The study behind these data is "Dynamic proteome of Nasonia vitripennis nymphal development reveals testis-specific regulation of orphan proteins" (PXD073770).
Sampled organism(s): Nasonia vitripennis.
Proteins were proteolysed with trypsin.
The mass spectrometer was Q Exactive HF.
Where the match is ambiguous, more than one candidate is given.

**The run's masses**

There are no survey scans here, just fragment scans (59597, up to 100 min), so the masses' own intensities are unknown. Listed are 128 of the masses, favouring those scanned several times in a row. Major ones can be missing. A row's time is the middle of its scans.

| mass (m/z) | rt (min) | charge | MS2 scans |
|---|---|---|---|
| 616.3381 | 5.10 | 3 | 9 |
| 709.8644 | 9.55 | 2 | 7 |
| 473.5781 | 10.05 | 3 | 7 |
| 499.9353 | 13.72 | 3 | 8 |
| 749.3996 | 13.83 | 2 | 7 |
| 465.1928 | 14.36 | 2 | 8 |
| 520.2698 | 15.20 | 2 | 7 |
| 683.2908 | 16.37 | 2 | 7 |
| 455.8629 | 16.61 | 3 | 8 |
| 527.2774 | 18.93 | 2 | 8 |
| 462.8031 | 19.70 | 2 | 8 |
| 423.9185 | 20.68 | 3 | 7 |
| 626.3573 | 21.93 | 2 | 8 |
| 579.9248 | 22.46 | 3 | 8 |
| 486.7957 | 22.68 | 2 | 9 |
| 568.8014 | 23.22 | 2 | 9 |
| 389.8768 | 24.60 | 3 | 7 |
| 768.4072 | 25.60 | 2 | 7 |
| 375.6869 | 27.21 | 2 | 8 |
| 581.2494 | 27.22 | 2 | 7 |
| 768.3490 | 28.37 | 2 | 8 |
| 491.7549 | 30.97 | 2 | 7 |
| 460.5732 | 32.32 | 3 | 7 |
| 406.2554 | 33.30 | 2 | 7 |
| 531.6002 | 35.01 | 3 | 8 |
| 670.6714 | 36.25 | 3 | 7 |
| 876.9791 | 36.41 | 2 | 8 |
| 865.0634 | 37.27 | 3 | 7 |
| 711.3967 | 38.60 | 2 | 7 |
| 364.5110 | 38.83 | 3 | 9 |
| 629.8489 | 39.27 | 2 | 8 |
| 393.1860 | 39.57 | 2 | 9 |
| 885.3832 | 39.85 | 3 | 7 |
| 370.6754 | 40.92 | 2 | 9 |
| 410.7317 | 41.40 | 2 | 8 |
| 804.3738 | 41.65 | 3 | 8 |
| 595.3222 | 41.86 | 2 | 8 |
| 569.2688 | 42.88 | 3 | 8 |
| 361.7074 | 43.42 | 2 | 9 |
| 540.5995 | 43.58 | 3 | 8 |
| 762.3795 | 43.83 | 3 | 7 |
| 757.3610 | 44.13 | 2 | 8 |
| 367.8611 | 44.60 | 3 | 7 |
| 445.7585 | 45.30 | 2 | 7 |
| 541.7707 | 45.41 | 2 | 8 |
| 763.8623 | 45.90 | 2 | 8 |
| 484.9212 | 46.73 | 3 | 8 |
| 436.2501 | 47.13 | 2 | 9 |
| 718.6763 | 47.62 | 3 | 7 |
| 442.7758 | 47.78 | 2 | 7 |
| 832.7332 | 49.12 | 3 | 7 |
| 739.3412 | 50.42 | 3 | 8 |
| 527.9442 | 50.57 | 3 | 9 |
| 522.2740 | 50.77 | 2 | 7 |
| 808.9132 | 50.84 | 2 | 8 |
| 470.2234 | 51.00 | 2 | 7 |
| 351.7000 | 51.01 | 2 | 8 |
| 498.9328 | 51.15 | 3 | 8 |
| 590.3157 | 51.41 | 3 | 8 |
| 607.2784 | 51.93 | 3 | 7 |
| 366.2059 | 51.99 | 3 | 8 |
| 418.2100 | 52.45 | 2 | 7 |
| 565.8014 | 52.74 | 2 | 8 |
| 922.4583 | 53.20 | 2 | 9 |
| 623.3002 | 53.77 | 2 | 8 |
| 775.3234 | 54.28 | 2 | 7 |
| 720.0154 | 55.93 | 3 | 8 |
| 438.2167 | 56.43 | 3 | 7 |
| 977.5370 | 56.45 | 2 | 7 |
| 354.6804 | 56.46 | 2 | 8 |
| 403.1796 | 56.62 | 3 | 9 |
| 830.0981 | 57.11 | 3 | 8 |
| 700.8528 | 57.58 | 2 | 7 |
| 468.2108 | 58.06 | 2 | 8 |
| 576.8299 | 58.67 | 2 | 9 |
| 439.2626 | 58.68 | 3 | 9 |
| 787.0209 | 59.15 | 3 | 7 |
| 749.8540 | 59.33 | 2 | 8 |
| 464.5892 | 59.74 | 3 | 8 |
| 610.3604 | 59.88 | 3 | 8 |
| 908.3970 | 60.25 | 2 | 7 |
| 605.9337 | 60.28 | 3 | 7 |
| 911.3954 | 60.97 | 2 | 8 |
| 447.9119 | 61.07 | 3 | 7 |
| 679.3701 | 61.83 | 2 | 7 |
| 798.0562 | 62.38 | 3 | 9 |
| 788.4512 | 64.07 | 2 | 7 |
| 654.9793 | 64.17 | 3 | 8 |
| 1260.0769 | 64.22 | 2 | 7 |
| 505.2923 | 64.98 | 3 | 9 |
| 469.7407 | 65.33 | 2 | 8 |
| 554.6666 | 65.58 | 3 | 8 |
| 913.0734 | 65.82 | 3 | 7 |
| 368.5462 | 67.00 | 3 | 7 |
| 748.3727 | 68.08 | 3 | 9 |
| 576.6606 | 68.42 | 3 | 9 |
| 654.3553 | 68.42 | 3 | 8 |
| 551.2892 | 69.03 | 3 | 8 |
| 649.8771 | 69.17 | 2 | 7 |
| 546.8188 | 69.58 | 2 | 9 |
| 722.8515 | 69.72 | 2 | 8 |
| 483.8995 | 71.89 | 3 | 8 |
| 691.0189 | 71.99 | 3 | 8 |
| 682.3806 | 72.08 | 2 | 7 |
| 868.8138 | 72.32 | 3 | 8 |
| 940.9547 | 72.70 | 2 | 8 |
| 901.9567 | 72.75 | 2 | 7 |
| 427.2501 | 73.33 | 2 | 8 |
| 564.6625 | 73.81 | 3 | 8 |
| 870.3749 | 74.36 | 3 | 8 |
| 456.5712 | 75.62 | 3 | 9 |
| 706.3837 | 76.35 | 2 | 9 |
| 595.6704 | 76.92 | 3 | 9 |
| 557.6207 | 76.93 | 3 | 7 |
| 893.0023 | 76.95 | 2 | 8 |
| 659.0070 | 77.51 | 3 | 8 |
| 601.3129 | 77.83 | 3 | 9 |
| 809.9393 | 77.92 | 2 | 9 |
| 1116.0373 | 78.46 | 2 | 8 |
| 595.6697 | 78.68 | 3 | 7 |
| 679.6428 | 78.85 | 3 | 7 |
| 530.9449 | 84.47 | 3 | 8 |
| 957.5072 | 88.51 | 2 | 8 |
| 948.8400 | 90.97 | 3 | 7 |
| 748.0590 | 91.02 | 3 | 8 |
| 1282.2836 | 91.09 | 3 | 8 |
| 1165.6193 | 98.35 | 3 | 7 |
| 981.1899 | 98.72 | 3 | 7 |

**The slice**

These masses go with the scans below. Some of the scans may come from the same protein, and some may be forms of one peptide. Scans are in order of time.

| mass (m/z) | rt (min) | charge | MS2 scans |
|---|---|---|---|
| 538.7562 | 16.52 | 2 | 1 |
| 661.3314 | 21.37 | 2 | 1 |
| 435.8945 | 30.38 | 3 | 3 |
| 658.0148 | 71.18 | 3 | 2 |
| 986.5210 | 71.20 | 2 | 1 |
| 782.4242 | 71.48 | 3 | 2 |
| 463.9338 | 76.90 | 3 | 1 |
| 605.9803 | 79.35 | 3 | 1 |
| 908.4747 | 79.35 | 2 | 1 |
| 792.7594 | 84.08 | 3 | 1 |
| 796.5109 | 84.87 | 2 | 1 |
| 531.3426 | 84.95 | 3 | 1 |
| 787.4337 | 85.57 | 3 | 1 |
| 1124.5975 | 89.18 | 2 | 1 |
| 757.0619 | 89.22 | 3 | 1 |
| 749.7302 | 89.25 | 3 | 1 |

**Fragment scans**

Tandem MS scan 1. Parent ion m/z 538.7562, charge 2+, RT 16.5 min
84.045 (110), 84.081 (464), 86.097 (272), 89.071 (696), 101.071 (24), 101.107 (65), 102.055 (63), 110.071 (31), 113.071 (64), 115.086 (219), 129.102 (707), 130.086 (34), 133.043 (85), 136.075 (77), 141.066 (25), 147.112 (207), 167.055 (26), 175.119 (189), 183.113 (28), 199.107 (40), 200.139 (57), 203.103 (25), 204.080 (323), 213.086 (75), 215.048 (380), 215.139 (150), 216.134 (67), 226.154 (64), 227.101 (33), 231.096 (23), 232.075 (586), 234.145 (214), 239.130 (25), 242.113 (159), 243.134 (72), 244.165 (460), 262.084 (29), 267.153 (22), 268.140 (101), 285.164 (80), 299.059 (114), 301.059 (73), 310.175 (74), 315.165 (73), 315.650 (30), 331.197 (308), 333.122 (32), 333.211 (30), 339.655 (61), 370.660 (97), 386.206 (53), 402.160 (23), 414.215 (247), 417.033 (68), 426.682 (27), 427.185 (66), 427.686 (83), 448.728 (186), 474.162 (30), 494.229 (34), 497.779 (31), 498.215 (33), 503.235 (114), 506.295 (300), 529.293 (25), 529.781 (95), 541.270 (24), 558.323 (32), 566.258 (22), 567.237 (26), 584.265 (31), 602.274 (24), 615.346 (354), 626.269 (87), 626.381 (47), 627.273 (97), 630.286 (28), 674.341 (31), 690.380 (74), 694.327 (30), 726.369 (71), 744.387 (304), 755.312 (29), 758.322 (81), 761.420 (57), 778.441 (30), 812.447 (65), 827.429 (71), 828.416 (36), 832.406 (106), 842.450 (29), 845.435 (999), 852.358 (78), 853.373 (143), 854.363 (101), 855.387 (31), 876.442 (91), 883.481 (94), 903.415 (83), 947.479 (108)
What it could be:
1. AC(+57.02)TEGNLSPK (firm, 99%)
Protein: Trifunctional purine biosynthetic protein adenosine-3 (A0A7M7G3M4)
Ion assignments: 84.045 E-H2O immonium, 84.081 K-NH3 immonium, 86.097 L/I immonium, 101.107 K immonium, 102.055 E immonium, 129.102 y1-H2O, 130.086 y1-NH3, 133.043 C(cam) immonium, 147.112 y1, 204.080 a2, 226.154 y2-H2O, 232.075 b2, 244.165 y2, 331.197 y3, 333.122 b3, 402.160 internal-TEGN, 414.215 y8-H2O²⁺, 494.229 y9-H2O²⁺, 503.235 y9²⁺, 558.323 y5, 615.346 y6, 726.369 y7-H2O, 744.387 y7, 827.429 y8-H2O, 845.435 y8
Likely co-fragmented peptide: KADAPM(+15.99)IVSK, charge 2, m/z 538.29; its peaks: 200.139 b2, 234.145 y2, 315.165 b3, 333.211 y3, 386.206 b4, 630.286 b6, 690.380 y6, 761.420 y7, 876.442 y8, 947.479 y9

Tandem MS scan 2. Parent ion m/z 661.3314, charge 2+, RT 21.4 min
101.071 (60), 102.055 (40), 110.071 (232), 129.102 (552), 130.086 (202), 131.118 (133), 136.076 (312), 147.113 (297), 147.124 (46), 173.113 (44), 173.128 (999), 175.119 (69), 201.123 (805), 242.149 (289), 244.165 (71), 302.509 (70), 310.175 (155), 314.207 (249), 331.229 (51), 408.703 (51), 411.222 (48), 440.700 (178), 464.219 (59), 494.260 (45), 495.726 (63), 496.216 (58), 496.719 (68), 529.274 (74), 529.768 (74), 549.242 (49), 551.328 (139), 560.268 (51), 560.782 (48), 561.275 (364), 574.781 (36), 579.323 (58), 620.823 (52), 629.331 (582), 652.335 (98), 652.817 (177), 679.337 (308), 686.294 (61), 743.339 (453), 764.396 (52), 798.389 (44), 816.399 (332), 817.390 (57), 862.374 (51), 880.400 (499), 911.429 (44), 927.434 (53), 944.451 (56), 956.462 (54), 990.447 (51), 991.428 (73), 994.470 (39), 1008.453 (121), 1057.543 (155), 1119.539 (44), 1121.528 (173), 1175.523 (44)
What it could be:
1. SILQHGQM(+15.99)TYK (firm, 99%)
Protein: Trifunctional purine biosynthetic protein adenosine-3 (A0A7M7G3M4)
Ion assignments: 101.071 Q immonium, 110.071 H immonium, 129.102 y1-H2O, 130.086 y1-NH3, 136.076 Y immonium, 147.113 y1, 173.128 a2, 201.123 b2, 242.149 internal-LQ, 310.175 y2, 314.207 b3, 408.703 y7-CH4SO²⁺, 411.222 y3, 440.700 y7²⁺, 494.260 y4-CH4SO, 495.726 y8-H2O²⁺, 496.216 y8-NH3²⁺, 496.719 y8-NH3²⁺ 13C, 529.274 y9-CH4SO²⁺, 551.328 a5, 561.275 y9²⁺, 579.323 b5, 629.331 precursor-CH4SO²⁺, 652.335 precursor-H2O²⁺, 652.817 precursor-NH3²⁺, 679.337 y6-CH4SO, 743.339 y6, 764.396 b7, 816.399 y7-CH4SO, 862.374 y7-H2O, 880.400 y7, 911.429 b8, 944.451 y8-CH4SO, 990.447 y8-H2O, 991.428 y8-NH3, 994.470 b9-H2O, 1008.453 y8, 1057.543 y9-CH4SO, 1121.528 y9

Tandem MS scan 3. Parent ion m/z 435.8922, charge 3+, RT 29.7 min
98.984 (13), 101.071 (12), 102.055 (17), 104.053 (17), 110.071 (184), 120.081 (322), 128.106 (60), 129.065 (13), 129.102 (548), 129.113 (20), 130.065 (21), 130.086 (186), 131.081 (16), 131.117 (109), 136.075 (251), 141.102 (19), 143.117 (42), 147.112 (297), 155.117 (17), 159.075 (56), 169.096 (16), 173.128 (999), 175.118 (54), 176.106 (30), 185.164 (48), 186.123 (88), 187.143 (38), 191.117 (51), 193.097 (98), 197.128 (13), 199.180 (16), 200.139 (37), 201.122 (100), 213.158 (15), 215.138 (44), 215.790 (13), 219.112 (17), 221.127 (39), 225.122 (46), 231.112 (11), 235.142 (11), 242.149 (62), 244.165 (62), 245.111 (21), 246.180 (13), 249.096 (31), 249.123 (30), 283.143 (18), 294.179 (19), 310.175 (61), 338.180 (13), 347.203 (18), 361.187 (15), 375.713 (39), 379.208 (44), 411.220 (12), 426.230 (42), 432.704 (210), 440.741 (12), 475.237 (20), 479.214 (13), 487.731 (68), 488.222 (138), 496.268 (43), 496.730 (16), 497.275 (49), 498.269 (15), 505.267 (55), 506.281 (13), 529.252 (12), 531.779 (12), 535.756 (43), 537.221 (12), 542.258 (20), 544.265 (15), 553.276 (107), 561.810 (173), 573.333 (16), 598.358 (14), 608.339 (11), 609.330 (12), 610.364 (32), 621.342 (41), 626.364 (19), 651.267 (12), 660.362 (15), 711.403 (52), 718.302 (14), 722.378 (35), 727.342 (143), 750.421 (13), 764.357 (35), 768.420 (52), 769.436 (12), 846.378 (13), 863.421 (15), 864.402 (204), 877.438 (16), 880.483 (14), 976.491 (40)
Against scan 2, the neutral mass is about 15.99 Da lighter. Shared peaks include that scan's b2, y1, y2 and y3. Moved by the same mass, divided by the ion's charge: that scan's y6 to 727.342, y7 to 864.402, y7²⁺ to 432.704, y9²⁺ to 553.276.
What it could be:
1. SILQHGQMTYK (firm, 99%)
Protein: Trifunctional purine biosynthetic protein adenosine-3 (A0A7M7G3M4)
Ion assignments: 101.071 Q immonium, 104.053 M immonium, 110.071 H immonium, 129.102 y1-H2O, 130.086 y1-NH3, 136.075 Y immonium, 147.112 y1, 173.128 a2, 201.122 b2, 242.149 internal-LQ, 310.175 y2, 379.208 internal-LQH, 411.220 y3, 432.704 y7²⁺, 487.731 y8-H2O²⁺, 488.222 y8-NH3²⁺, 496.730 y8²⁺, 542.258 y4, 544.265 y9-H2O²⁺, 553.276 y9²⁺, 727.342 y6, 864.402 y7, 877.438 b8-H2O

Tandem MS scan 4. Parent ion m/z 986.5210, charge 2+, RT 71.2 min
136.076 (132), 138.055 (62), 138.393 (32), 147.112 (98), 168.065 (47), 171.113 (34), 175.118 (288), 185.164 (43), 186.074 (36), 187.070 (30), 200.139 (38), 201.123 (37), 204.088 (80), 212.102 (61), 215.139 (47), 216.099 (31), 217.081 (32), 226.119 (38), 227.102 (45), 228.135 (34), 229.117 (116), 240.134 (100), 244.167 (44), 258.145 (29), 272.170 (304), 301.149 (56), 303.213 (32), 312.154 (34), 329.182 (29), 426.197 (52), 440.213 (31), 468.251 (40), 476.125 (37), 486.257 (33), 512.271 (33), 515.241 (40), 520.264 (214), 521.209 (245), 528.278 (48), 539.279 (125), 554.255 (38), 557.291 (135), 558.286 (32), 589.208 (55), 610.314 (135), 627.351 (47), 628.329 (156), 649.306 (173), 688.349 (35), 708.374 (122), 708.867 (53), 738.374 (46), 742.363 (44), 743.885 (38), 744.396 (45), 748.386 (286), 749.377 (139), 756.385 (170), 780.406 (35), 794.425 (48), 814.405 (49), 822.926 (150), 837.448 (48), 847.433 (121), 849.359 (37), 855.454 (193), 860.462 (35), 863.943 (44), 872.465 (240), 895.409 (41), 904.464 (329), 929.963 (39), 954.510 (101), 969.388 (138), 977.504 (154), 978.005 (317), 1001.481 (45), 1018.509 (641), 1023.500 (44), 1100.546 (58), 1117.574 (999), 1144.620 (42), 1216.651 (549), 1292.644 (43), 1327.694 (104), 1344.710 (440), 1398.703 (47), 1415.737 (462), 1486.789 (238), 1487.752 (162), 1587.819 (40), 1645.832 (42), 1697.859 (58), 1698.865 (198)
What it could be:
1. LDVGTAAQVVNGVVEGC(+57.02)KR (firm, 99%)
Protein: Trifunctional purine biosynthetic protein adenosine-3 (A0A7M7G3M4)
Ion assignments: 175.118 y1, 187.070 internal-EG, 200.139 internal-QV-CO, 201.123 a2, 228.135 internal-QV, 229.117 b2, 240.134 internal-VGT-H2O, 258.145 internal-VGT, 301.149 internal-GTAA, 303.213 y2, 329.182 internal-VGTA, 486.257 b5, 520.264 y4, 539.279 b6-H2O, 557.291 b6, 610.314 b7-H2O, 628.329 b7, 649.306 y5, 708.374 y13²⁺, 738.374 b8-H2O, 743.885 y14²⁺, 756.385 b8, 794.425 y15²⁺, 814.405 y16-NH3²⁺, 822.926 y16²⁺, 837.448 b9-H2O, 847.433 y7, 855.454 b9, 863.943 y17-NH3²⁺, 872.465 y17²⁺, 904.464 y8, 929.963 y18²⁺, 954.510 b10, 977.504 precursor-H2O²⁺, 978.005 precursor-NH3²⁺, 1001.481 y9-NH3, 1018.509 y9, 1100.546 y10-NH3, 1117.574 y10, 1216.651 y11, 1344.710 y12, 1398.703 y13-NH3, 1415.737 y13, 1486.789 y14, 1587.819 y15

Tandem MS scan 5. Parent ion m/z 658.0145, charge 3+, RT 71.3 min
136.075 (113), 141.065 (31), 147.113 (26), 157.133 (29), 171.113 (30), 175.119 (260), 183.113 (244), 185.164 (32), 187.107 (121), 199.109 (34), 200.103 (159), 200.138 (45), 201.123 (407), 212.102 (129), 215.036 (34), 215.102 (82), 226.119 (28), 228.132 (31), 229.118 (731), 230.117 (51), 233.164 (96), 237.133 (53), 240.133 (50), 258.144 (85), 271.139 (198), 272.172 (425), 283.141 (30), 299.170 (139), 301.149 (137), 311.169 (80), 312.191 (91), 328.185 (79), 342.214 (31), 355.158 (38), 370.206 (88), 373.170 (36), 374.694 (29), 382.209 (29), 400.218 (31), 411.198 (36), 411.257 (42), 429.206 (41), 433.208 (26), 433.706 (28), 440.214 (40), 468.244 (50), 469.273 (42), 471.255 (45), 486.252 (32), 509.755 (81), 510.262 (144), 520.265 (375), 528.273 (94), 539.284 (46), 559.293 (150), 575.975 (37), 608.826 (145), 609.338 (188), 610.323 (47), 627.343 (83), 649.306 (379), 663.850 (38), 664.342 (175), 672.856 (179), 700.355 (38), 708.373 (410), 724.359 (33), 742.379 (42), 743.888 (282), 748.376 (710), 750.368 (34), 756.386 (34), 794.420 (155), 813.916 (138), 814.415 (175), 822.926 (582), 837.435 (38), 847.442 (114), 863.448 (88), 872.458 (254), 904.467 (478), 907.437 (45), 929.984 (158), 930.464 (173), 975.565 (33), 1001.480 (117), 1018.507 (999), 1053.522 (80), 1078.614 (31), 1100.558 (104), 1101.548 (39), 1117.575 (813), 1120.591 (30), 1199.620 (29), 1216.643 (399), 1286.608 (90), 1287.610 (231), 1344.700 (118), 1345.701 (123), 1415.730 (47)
The same neutral mass as scan 4, at another charge and at about the same time. Recurring here: scan 4's y11, y12, y13, y13²⁺, y14²⁺, y15²⁺, y16²⁺ and y17²⁺.
What it could be:
1. LDVGTAAQVVNGVVEGC(+57.02)KR (firm, 99%)
Protein: Trifunctional purine biosynthetic protein adenosine-3 (A0A7M7G3M4)
Ion assignments: 175.119 y1, 187.107 internal-DV-CO, 200.103 internal-AQ, 200.138 internal-QV-CO, 201.123 a2, 215.102 internal-DV, 228.132 internal-QV, 229.118 b2, 240.133 internal-VGT-H2O, 258.144 internal-VGT, 271.139 internal-AAQ, 299.170 internal-AQV, 301.149 internal-GTAA, 328.185 b3, 370.206 internal-AAQV, 373.170 internal-DVGT, 374.694 y6²⁺, 468.244 b5-H2O, 486.252 b5, 509.755 y9²⁺, 520.265 y4, 539.284 b6-H2O, 559.293 y10²⁺, 608.826 y11²⁺, 610.323 b7-H2O, 649.306 y5, 663.850 y12-H2O²⁺, 664.342 y12-NH3²⁺, 672.856 y12²⁺, 708.373 y13²⁺, 743.888 y14²⁺, 748.376 y6, 756.386 b8, 794.420 y15²⁺, 813.916 y16-H2O²⁺, 814.415 y16-NH3²⁺, 822.926 y16²⁺, 837.435 b9-H2O, 847.442 y7, 863.448 y17-H2O²⁺, 872.458 y17²⁺, 904.467 y8, 1001.480 y9-NH3, 1018.507 y9, 1100.558 y10-NH3, 1117.575 y10, 1199.620 y11-NH3, 1216.643 y11, 1344.700 y12, 1345.701 y12 13C, 1415.730 y13

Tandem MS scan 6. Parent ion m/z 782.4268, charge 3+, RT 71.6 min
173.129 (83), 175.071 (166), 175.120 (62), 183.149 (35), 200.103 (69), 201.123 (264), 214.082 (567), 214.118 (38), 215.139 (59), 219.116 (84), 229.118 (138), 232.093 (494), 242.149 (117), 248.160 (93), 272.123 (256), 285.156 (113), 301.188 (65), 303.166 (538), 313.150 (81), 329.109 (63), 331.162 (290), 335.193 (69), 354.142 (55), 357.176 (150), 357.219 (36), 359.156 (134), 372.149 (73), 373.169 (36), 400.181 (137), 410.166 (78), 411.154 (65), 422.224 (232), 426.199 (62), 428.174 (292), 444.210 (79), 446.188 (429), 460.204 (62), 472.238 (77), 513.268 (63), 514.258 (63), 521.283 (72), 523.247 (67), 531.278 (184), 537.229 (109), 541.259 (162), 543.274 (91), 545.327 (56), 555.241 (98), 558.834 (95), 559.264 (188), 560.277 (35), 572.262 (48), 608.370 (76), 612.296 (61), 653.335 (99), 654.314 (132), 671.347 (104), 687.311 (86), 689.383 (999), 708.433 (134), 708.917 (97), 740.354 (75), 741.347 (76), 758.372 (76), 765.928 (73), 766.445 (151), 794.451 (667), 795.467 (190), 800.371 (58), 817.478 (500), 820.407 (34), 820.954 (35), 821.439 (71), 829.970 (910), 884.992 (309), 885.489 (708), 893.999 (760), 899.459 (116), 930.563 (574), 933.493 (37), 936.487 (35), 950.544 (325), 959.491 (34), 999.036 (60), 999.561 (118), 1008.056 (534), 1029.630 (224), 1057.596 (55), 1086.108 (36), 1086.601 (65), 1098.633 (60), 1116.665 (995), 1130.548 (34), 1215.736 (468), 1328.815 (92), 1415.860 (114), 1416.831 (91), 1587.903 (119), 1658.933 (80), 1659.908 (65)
What it could be:
1. SSGVDIQAGDSLVSVIKPAVSSTK (firm, 99%)
Protein: Trifunctional purine biosynthetic protein adenosine-3 (A0A7M7G3M4)
Ion assignments: 173.129 internal-SL-CO, 175.071 b2, 200.103 internal-QA, 201.123 internal-SL, 214.082 b3-H2O, 229.118 internal-DI, 232.093 b3, 242.149 internal-IQ, 248.160 y2, 272.123 internal-GVD, 303.166 a4, 313.150 b4-H2O, 331.162 b4, 335.193 y3, 357.176 internal-DIQ, 359.156 internal-SGVD, 372.149 internal-QAGD, 373.169 internal-GDSL, 422.224 y4, 428.174 b5-H2O, 446.188 b5, 541.259 b6-H2O, 543.274 internal-PAVSST, 558.834 y11²⁺, 608.370 y12²⁺, 689.383 y7, 708.433 y14²⁺, 740.354 b8-H2O, 741.347 b8-NH3, 758.372 b8, 794.451 y16²⁺, 817.478 y8, 829.970 y17²⁺, 884.992 y18-H2O²⁺, 885.489 y18-NH3²⁺, 893.999 y18²⁺, 930.563 y9, 950.544 y19²⁺, 1008.056 y20²⁺, 1029.630 y10, 1057.596 y21²⁺, 1086.108 y22²⁺, 1086.601 y22²⁺ 13C, 1116.665 y11, 1215.736 y12, 1328.815 y13, 1415.860 y14, 1587.903 y16, 1658.933 y17

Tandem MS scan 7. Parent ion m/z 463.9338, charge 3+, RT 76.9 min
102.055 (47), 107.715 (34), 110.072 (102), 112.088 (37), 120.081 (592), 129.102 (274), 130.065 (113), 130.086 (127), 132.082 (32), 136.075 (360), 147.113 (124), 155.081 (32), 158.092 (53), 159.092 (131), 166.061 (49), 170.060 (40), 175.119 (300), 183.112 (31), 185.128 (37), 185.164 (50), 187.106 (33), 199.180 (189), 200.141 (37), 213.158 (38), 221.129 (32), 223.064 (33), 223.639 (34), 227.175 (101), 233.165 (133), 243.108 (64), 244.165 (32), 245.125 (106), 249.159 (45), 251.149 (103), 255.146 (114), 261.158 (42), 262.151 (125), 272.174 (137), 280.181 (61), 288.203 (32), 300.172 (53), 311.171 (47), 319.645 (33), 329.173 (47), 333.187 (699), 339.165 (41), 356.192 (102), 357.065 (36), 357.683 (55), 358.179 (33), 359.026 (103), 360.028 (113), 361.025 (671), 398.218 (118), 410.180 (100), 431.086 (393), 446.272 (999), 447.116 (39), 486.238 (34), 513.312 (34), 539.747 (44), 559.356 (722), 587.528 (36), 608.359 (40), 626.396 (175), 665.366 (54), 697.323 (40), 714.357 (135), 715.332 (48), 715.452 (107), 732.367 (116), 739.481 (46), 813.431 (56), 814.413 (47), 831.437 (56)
What it could be:
1. QNIFATGVILASR (firm, 99%)
Protein: Trifunctional purine biosynthetic protein adenosine-3 (A0A7M7G3M4)
Ion assignments: 112.088 R-NH3 immonium, 120.081 F immonium, 158.092 y1-NH3, 175.119 y1, 185.128 internal-LA, 185.164 internal-VI-CO, 199.180 internal-IL-CO, 213.158 internal-VI, 223.639 y4²⁺, 227.175 internal-IL, 233.165 internal-IF-CO, 243.108 b2, 245.125 y2-NH3, 261.158 internal-IF, 262.151 y2, 280.181 y5²⁺, 333.187 y3, 339.165 b3-NH3, 356.192 b3, 446.272 y4, 486.238 b4-NH3, 559.356 y5, 714.357 b7-H2O, 715.452 y7, 732.367 b7, 813.431 b8-H2O, 814.413 b8-NH3, 831.437 b8

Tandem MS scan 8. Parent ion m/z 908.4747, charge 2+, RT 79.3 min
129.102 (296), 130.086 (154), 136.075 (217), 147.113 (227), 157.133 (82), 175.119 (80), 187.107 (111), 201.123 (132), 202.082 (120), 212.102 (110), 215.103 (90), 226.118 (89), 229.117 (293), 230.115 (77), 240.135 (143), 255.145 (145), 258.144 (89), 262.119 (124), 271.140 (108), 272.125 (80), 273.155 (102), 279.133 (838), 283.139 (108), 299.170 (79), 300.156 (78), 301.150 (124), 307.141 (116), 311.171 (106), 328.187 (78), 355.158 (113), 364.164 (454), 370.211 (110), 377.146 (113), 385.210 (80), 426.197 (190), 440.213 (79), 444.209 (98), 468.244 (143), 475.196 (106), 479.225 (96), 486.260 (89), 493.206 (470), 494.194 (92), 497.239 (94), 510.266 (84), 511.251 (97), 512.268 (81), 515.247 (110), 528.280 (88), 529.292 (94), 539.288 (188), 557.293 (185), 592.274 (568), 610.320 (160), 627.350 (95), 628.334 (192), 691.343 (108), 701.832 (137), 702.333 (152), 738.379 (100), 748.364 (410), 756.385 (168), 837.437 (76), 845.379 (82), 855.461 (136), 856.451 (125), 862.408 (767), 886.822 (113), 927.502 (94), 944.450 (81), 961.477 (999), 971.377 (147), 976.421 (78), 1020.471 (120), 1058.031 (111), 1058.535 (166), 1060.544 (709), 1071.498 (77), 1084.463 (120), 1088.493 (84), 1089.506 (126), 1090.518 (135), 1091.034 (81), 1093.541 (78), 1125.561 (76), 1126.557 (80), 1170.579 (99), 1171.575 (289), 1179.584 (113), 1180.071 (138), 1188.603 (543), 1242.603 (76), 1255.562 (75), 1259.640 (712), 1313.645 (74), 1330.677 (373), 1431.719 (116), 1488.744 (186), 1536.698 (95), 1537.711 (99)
Against scan 5, the neutral mass is about 156.09 Da lighter. The peaks in common include scan 5's b2, b3, b5 and b8. Shifted by that mass: that scan's y6 to 592.274 (y5 here), y7 to 691.343 (y6 here), y8 to 748.364 (y7 here), y9 to 862.408 (y8 here), y10 to 961.477 (y9 here).
What it could be:
1. LDVGTAAQVVNGVVEGC(+57.02)K (good, 90%)
Protein: Trifunctional purine biosynthetic protein adenosine-3 (A0A7M7G3M4)
Ion assignments: 129.102 y1-H2O, 130.086 y1-NH3, 147.113 y1, 187.107 internal-DV-CO, 201.123 a2, 212.102 internal-GTA-H2O, 215.103 internal-DV, 229.117 b2, 230.115 internal-GTA, 240.135 internal-VGT-H2O, 258.144 internal-VGT, 271.140 internal-AAQ, 272.125 internal-DVG, 299.170 internal-AQV, 307.141 y2, 328.187 b3, 364.164 y3, 385.210 b4, 468.244 b5-H2O, 475.196 y4-H2O, 486.260 b5, 493.206 y4, 557.293 b6, 592.274 y5, 610.320 b7-H2O, 628.334 b7, 691.343 y6, 738.379 b8-H2O, 748.364 y7, 756.385 b8, 845.379 y8-NH3, 855.461 b9, 862.408 y8, 944.450 y9-NH3, 961.477 y9, 1060.544 y10, 1171.575 y11-NH3, 1188.603 y11, 1242.603 y12-NH3, 1259.640 y12, 1313.645 y13-NH3, 1330.677 y13, 1431.719 y14, 1488.744 y15
Likely co-fragmented peptide: GGSVGDAGGAADRVINQILTEM(+15.99)DGM(+15.99)GAK, charge 3, m/z 908.10; its peaks: 202.082 b3, 301.150 b4, 479.225 y5, 971.377 y9, 1084.463 y10

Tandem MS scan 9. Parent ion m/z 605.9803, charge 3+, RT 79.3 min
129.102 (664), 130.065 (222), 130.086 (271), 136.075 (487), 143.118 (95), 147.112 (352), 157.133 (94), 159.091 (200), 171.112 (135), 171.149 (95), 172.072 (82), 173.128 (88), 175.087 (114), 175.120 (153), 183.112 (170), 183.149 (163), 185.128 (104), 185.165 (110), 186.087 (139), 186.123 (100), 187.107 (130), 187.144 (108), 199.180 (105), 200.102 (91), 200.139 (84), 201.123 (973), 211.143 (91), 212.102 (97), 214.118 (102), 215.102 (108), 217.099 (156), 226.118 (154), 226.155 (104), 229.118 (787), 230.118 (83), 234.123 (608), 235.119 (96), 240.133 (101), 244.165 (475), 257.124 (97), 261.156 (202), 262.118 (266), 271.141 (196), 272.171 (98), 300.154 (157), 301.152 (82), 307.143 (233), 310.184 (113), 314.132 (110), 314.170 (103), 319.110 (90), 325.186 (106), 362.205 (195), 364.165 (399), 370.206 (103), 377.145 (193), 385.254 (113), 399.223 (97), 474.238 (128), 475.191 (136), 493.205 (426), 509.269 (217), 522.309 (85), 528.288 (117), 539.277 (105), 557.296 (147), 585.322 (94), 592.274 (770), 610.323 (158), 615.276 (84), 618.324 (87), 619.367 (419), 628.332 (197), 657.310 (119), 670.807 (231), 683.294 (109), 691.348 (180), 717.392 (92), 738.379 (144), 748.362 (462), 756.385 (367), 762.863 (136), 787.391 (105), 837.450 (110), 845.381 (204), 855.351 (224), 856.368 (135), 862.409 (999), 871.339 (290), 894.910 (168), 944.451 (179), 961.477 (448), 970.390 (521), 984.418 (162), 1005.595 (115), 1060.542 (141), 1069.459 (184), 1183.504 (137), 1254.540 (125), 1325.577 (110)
Same neutral mass as scan 8, at another charge and at about the same time. Shared peaks include scan 8's y3, y4, y5, y6, y7, y8, y9 and y10.
What it could be:
1. LDVGTAAQVVNGVVEGC(+57.02)K (firm, 99%)
Protein: Trifunctional purine biosynthetic protein adenosine-3 (A0A7M7G3M4)
Ion assignments: 129.102 y1-H2O, 130.086 y1-NH3, 147.112 y1, 201.123 a2, 229.118 b2, 271.141 internal-AAQ, 301.152 internal-GTAA, 307.143 y2, 364.165 y3, 370.206 internal-AAQV, 475.191 y4-H2O, 493.205 y4, 539.277 b6-H2O, 557.296 b6, 592.274 y5, 610.323 b7-H2O, 628.332 b7, 691.348 y6, 738.379 b8-H2O, 748.362 y7, 756.385 b8, 837.450 b9-H2O, 845.381 y8-NH3, 862.409 y8, 944.451 y9-NH3, 961.477 y9, 1060.542 y10

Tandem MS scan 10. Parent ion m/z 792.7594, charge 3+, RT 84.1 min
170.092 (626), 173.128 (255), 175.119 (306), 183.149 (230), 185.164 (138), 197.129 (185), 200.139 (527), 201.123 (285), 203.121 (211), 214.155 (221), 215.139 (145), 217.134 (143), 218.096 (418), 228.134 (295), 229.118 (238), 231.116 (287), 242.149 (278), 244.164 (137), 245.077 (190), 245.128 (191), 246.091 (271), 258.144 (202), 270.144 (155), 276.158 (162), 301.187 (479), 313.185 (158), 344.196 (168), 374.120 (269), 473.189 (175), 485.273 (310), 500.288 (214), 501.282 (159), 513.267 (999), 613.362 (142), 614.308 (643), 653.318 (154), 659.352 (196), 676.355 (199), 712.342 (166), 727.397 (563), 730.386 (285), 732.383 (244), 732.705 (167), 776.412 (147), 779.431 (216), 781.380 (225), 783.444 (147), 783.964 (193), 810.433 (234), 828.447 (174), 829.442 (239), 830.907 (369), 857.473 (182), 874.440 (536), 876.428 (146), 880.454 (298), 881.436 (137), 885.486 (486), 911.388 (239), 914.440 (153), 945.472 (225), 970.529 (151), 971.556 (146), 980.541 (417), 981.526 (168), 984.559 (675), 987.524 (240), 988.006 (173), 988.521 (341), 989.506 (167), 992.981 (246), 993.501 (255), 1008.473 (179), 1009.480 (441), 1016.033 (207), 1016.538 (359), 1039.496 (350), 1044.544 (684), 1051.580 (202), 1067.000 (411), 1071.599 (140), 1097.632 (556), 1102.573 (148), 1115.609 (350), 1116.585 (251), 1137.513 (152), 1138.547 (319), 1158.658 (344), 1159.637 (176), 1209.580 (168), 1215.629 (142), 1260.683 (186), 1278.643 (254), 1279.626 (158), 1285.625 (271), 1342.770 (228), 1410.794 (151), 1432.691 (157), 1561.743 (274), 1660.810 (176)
What it could be:
1. KENIPFVGVLYAGLM(+15.99)ITPDGPK isolated at M+1 (firm, 99%)
Protein: Trifunctional purine biosynthetic protein adenosine-3 (A0A7M7G3M4)
Ion assignments: 242.149 internal-AGL, 244.164 y2, 258.144 b2, 301.187 y3, 344.196 a3, 485.273 b4, 500.288 internal-PFVGV, 513.267 y5, 614.308 y6, 727.397 y7, 810.433 y8-CH4SO, 828.447 b7, 874.440 y8, 885.486 b8, 980.541 b18²⁺, 984.559 b9, 987.524 y9, 988.521 y9 13C, 1044.544 y10, 1051.580 y11-CH4SO, 1097.632 b10, 1260.683 b11, 1278.643 y12

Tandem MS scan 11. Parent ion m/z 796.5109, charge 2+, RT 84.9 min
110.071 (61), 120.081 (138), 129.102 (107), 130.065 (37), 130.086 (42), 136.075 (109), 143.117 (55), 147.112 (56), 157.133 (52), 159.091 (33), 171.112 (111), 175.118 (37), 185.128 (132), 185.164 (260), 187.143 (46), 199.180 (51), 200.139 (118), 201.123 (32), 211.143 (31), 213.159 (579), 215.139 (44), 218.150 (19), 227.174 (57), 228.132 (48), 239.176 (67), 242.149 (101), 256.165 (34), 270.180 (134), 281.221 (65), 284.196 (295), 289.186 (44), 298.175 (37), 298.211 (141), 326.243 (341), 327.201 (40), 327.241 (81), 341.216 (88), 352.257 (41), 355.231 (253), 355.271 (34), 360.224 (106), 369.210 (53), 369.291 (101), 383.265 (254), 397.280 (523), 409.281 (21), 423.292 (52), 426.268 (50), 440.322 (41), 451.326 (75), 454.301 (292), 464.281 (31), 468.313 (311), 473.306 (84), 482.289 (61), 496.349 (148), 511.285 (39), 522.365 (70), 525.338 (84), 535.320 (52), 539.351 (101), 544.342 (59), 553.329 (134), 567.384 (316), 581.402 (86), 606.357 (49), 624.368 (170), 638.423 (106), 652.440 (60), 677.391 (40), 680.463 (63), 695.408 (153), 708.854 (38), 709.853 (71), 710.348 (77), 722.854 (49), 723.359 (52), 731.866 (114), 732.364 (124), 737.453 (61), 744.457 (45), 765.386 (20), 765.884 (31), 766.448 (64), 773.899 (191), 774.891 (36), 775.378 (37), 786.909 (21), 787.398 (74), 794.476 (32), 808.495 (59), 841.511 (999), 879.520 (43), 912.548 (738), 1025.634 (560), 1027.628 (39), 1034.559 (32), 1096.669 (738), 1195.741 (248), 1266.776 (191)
What it could be:
1. VLIAVAIAPSLALAAAK (firm, 99%)
Protein: Trifunctional purine biosynthetic protein adenosine-3 (A0A7M7G3M4)
Ion assignments: 129.102 y1-H2O, 130.086 y1-NH3, 143.117 internal-AV-CO, 147.112 y1, 157.133 internal-IA-CO, 171.112 internal-AV, 185.128 internal-IA, 185.164 a2, 199.180 internal-LI-CO, 200.139 y2-H2O, 201.123 y2-NH3, 213.159 b2, 218.150 y2, 227.174 internal-LI, 242.149 internal-AVA, 256.165 internal-AIA, 284.196 internal-IAV, 289.186 y3, 298.175 internal-PSL, 298.211 internal-LIA, 326.243 b3, 327.201 internal-ALAA, 355.231 internal-IAVA, 360.224 y4, 369.210 internal-IAPS, 397.280 b4, 473.306 y5, 496.349 b5, 544.342 y6, 553.329 internal-PSLALA, 567.384 b6, 680.463 b7, 744.457 y8, 841.511 y9, 912.548 y10, 1025.634 y11, 1096.669 y12, 1195.741 y13, 1266.776 y14

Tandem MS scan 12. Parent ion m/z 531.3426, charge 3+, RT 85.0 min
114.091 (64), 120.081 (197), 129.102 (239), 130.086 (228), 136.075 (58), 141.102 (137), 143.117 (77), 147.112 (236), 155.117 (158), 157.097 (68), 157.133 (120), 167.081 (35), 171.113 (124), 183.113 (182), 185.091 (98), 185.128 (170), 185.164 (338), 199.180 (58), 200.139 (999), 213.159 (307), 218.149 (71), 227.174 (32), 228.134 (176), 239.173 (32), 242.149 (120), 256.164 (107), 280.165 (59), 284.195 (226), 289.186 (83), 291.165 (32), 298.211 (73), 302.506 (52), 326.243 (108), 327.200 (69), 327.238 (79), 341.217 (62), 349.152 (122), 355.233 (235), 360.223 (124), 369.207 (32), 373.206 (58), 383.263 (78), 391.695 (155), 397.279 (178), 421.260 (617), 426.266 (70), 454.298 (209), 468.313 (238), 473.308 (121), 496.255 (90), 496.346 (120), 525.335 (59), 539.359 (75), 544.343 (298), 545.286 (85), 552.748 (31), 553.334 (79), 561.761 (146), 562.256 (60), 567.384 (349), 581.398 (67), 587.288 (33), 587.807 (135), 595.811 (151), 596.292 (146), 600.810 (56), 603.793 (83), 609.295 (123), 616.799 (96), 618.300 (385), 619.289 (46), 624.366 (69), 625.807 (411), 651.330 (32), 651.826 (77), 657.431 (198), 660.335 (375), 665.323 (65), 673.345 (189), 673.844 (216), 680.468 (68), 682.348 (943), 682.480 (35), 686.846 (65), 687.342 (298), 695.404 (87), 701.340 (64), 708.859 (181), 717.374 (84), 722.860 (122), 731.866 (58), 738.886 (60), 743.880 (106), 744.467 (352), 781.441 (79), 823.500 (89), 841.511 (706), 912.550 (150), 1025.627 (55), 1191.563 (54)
Same neutral mass as scan 11, at another charge and at about the same time. The peaks in common include that scan's y2, y3, y4, y5, y6, y9, y10 and y11.
What it could be:
1. VLIAVAIAPSLALAAAK (firm, 99%)
Protein: Trifunctional purine biosynthetic protein adenosine-3 (A0A7M7G3M4)
Ion assignments: 129.102 y1-H2O, 130.086 y1-NH3, 147.112 y1, 185.164 a2, 200.139 y2-H2O, 213.159 b2, 218.149 y2, 242.149 internal-AVA, 256.164 internal-AIA, 284.195 internal-IAV, 289.186 y3, 298.211 internal-LIA, 326.243 b3, 327.200 internal-ALAA, 355.233 internal-IAVA, 360.223 y4, 397.279 b4, 421.260 y9²⁺, 473.308 y5, 496.346 b5, 525.335 precursor-H2O³⁺, 544.343 y6, 553.334 internal-PSLALA, 567.384 b6, 657.431 y7, 680.468 b7, 823.500 y9-H2O, 841.511 y9, 912.550 y10, 1025.627 y11

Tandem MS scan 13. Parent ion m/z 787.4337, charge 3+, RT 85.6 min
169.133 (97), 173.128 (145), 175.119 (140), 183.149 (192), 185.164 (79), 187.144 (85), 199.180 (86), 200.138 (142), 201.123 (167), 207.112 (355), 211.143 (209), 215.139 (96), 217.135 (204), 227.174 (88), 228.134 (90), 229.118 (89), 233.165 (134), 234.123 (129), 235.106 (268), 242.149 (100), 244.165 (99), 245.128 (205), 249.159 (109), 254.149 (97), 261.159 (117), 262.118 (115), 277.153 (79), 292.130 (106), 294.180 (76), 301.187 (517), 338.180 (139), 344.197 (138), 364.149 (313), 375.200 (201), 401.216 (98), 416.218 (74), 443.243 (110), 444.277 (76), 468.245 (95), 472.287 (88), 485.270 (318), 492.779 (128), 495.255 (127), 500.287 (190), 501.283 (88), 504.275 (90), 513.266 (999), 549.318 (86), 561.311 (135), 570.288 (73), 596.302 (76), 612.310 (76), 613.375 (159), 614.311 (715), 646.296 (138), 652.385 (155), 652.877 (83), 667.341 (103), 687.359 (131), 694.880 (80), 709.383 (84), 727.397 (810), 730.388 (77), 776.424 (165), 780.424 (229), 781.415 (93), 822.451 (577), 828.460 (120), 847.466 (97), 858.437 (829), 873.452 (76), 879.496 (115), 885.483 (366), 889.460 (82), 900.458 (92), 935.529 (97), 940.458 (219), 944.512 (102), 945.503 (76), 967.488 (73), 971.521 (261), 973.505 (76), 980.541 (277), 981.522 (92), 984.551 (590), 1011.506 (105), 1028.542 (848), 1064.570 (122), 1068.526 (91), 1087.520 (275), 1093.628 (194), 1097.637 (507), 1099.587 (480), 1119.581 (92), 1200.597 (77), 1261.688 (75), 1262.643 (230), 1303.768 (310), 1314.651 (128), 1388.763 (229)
What it could be:
1. KENIPFVGVLYAGLMITPDGPK isolated at M+1 (firm, 99%)
Protein: Trifunctional purine biosynthetic protein adenosine-3 (A0A7M7G3M4)
Ion assignments: 183.149 internal-IP-CO, 187.144 internal-IT-CO, 200.138 internal-NI-CO, 207.112 internal-YA-CO, 211.143 internal-IP, 215.139 internal-IT, 217.135 internal-PF-CO, 228.134 internal-NI, 235.106 internal-YA, 242.149 internal-AGL, 244.165 y2, 245.128 internal-PF, 249.159 internal-LY-CO, 277.153 internal-LY, 292.130 internal-YAG, 301.187 y3, 344.197 a3, 401.216 internal-PFVG, 416.218 y4, 443.243 b8²⁺, 468.245 b4-NH3, 485.270 b4, 492.779 b9²⁺, 495.255 y5-H2O, 500.287 internal-PFVGV, 513.266 y5, 549.318 b10²⁺, 596.302 y6-H2O, 613.375 internal-PFVGVL, 614.311 y6, 694.880 b13²⁺, 709.383 y7-H2O, 727.397 y7, 781.415 precursor-NH3³⁺, 828.460 b7, 858.437 y8, 885.483 b8, 971.521 y9, 984.551 b9, 1028.542 y10, 1097.637 b10, 1099.587 y11, 1262.643 y12, 1388.763 b13

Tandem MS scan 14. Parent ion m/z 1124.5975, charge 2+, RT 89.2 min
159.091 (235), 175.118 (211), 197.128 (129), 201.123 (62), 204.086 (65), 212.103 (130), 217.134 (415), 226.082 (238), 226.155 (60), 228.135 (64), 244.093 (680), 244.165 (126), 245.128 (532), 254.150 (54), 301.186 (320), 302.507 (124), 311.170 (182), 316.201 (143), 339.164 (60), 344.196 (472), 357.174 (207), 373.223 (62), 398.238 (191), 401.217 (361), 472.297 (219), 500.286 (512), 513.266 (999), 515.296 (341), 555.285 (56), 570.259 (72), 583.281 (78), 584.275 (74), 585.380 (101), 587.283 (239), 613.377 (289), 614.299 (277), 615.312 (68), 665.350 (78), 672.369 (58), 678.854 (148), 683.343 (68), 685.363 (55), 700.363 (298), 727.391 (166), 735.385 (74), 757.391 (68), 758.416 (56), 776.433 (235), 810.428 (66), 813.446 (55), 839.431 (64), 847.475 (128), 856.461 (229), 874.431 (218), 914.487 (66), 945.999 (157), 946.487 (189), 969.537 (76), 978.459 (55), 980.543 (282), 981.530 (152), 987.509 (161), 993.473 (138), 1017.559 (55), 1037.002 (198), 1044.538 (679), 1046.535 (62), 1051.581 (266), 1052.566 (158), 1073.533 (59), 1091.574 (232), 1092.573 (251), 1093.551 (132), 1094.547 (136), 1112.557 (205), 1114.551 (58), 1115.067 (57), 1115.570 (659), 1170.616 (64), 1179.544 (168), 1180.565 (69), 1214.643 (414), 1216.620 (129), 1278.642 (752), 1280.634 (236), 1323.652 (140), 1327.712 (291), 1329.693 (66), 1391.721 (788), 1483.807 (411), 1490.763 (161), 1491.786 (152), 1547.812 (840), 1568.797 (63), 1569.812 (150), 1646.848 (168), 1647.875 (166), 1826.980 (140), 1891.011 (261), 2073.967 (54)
What it could be:
1. ENIPFVGVLYAGLM(+15.99)ITPDGPK isolated at M+1 (firm, 99%)
Protein: Trifunctional purine biosynthetic protein adenosine-3 (A0A7M7G3M4)
Ion assignments: 217.134 internal-PF-CO, 226.082 b2-H2O, 226.155 y2-H2O, 228.135 internal-NI, 244.093 b2, 244.165 y2, 245.128 internal-PF, 301.186 y3, 339.164 b3-H2O, 344.196 internal-PFV, 357.174 b3, 401.217 internal-PFVG, 500.286 internal-PFVGV, 513.266 y5, 583.281 b5-H2O, 584.275 b5-NH3, 672.369 a6, 683.343 b6-NH3, 700.363 b6, 727.391 y7, 757.391 b7, 810.428 y8-CH4SO, 839.431 b8-NH3, 856.461 b8, 874.431 y8, 945.999 y18²⁺, 969.537 b9, 980.543 y10-CH4SO, 987.509 y9, 1044.538 y10, 1051.581 y11-CH4SO, 1115.067 precursor-H2O²⁺, 1115.570 y11, 1214.643 y12-CH4SO, 1278.642 y12, 1391.721 y13, 1483.807 y15-CH4SO, 1490.763 y14, 1547.812 y15, 1891.011 y18

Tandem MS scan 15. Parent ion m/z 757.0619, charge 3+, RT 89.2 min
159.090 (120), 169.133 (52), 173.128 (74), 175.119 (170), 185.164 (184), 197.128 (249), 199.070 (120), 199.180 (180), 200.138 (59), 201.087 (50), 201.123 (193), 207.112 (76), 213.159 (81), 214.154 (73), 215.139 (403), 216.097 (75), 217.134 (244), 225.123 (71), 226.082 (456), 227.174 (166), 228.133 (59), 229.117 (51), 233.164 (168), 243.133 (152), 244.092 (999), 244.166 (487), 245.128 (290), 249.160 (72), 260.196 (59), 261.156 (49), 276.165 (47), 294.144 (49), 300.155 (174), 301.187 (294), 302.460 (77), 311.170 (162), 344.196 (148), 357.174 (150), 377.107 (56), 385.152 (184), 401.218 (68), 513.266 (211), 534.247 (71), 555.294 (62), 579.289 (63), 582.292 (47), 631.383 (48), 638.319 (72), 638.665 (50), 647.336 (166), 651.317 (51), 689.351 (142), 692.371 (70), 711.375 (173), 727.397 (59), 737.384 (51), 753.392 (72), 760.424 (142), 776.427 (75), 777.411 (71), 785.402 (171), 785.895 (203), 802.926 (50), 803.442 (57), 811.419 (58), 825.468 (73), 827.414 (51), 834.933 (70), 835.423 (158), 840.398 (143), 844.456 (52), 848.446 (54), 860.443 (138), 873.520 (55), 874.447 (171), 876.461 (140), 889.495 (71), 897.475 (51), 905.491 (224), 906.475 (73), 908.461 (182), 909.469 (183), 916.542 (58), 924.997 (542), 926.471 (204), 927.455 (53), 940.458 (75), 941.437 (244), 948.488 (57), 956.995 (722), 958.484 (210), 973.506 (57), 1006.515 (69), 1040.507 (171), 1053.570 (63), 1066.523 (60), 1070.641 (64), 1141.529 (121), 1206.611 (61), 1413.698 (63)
What it could be: no confident match

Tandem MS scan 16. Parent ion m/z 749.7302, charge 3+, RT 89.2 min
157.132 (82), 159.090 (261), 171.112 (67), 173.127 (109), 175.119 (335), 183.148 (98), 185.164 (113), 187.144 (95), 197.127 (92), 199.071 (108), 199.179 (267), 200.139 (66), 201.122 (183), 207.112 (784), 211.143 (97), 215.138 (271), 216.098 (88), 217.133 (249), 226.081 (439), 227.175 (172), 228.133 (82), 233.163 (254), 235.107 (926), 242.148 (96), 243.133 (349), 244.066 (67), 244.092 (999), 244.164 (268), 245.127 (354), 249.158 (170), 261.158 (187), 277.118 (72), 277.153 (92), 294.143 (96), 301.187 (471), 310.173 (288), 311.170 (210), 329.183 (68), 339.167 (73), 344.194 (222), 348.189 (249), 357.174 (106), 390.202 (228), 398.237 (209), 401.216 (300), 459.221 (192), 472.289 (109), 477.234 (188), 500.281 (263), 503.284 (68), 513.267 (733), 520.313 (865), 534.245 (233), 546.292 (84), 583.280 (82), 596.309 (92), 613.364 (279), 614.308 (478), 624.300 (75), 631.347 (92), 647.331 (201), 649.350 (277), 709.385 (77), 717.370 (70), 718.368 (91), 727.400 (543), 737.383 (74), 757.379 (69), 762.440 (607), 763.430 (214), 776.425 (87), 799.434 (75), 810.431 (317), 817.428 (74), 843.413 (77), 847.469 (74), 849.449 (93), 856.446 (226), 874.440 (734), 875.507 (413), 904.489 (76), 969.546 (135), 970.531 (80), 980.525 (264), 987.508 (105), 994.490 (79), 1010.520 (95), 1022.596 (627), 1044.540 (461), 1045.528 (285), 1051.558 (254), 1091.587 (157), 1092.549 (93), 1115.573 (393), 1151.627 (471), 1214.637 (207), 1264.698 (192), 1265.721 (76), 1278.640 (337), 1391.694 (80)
What it could be:
1. ENIPFVGVLYAGLM(+15.99)ITPDGPK (firm, 99%)
Protein: Trifunctional purine biosynthetic protein adenosine-3 (A0A7M7G3M4)
Ion assignments: 216.098 a2, 226.081 b2-H2O, 242.148 internal-AGL, 244.092 b2, 244.164 y2, 301.187 y3, 329.183 a3, 339.167 b3-H2O, 344.194 internal-PFV, 348.189 internal-LYA, 357.174 b3, 401.216 internal-PFVG, 513.267 y5, 583.280 b5-H2O, 596.309 y6-H2O, 614.308 y6, 709.385 y7-H2O, 727.400 y7, 737.383 y14-NH3²⁺, 757.379 b7, 810.431 y8-CH4SO, 856.446 b8, 874.440 y8, 969.546 b9, 987.508 y9, 1044.540 y10, 1115.573 y11, 1214.637 y12-CH4SO, 1278.640 y12

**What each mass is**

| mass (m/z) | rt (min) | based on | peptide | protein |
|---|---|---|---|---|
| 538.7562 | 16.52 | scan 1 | AC(+57.02)TEGNLSPK | Trifunctional purine biosynthetic protein adenosine-3 (A0A7M7G3M4) |
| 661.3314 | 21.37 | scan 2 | SILQHGQM(+15.99)TYK | Trifunctional purine biosynthetic protein adenosine-3 (A0A7M7G3M4) |
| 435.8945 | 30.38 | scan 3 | SILQHGQMTYK | Trifunctional purine biosynthetic protein adenosine-3 (A0A7M7G3M4) |
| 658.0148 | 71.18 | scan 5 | LDVGTAAQVVNGVVEGC(+57.02)KR | Trifunctional purine biosynthetic protein adenosine-3 (A0A7M7G3M4) |
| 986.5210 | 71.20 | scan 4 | LDVGTAAQVVNGVVEGC(+57.02)KR | Trifunctional purine biosynthetic protein adenosine-3 (A0A7M7G3M4) |
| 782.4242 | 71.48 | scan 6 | SSGVDIQAGDSLVSVIKPAVSSTK | Trifunctional purine biosynthetic protein adenosine-3 (A0A7M7G3M4) |
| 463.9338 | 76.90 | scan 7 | QNIFATGVILASR | Trifunctional purine biosynthetic protein adenosine-3 (A0A7M7G3M4) |
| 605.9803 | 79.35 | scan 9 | LDVGTAAQVVNGVVEGC(+57.02)K | Trifunctional purine biosynthetic protein adenosine-3 (A0A7M7G3M4) |
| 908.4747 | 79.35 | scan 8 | LDVGTAAQVVNGVVEGC(+57.02)K | Trifunctional purine biosynthetic protein adenosine-3 (A0A7M7G3M4) |
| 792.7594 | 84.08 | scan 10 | KENIPFVGVLYAGLM(+15.99)ITPDGPK isolated at M+1 | Trifunctional purine biosynthetic protein adenosine-3 (A0A7M7G3M4) |
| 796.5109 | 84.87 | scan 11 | VLIAVAIAPSLALAAAK | Trifunctional purine biosynthetic protein adenosine-3 (A0A7M7G3M4) |
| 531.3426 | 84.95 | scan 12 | VLIAVAIAPSLALAAAK | Trifunctional purine biosynthetic protein adenosine-3 (A0A7M7G3M4) |
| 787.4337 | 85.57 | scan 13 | KENIPFVGVLYAGLMITPDGPK isolated at M+1 | Trifunctional purine biosynthetic protein adenosine-3 (A0A7M7G3M4) |
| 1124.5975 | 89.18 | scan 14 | ENIPFVGVLYAGLM(+15.99)ITPDGPK isolated at M+1 | Trifunctional purine biosynthetic protein adenosine-3 (A0A7M7G3M4) |
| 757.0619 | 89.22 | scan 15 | unknown | - |
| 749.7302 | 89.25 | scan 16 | ENIPFVGVLYAGLM(+15.99)ITPDGPK | Trifunctional purine biosynthetic protein adenosine-3 (A0A7M7G3M4) |

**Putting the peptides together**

- Scans 1, 2, 3, 4, 5, 6, 7, 8, 9, 10, 11, 12, 13, 14 and 16: 9 peptides of Trifunctional purine biosynthetic protein adenosine-3 (A0A7M7G3M4). These scans cover residues 266-287, 317-326, 332-344, 390-406, 433-467 and 548-566 of its 1010 residues.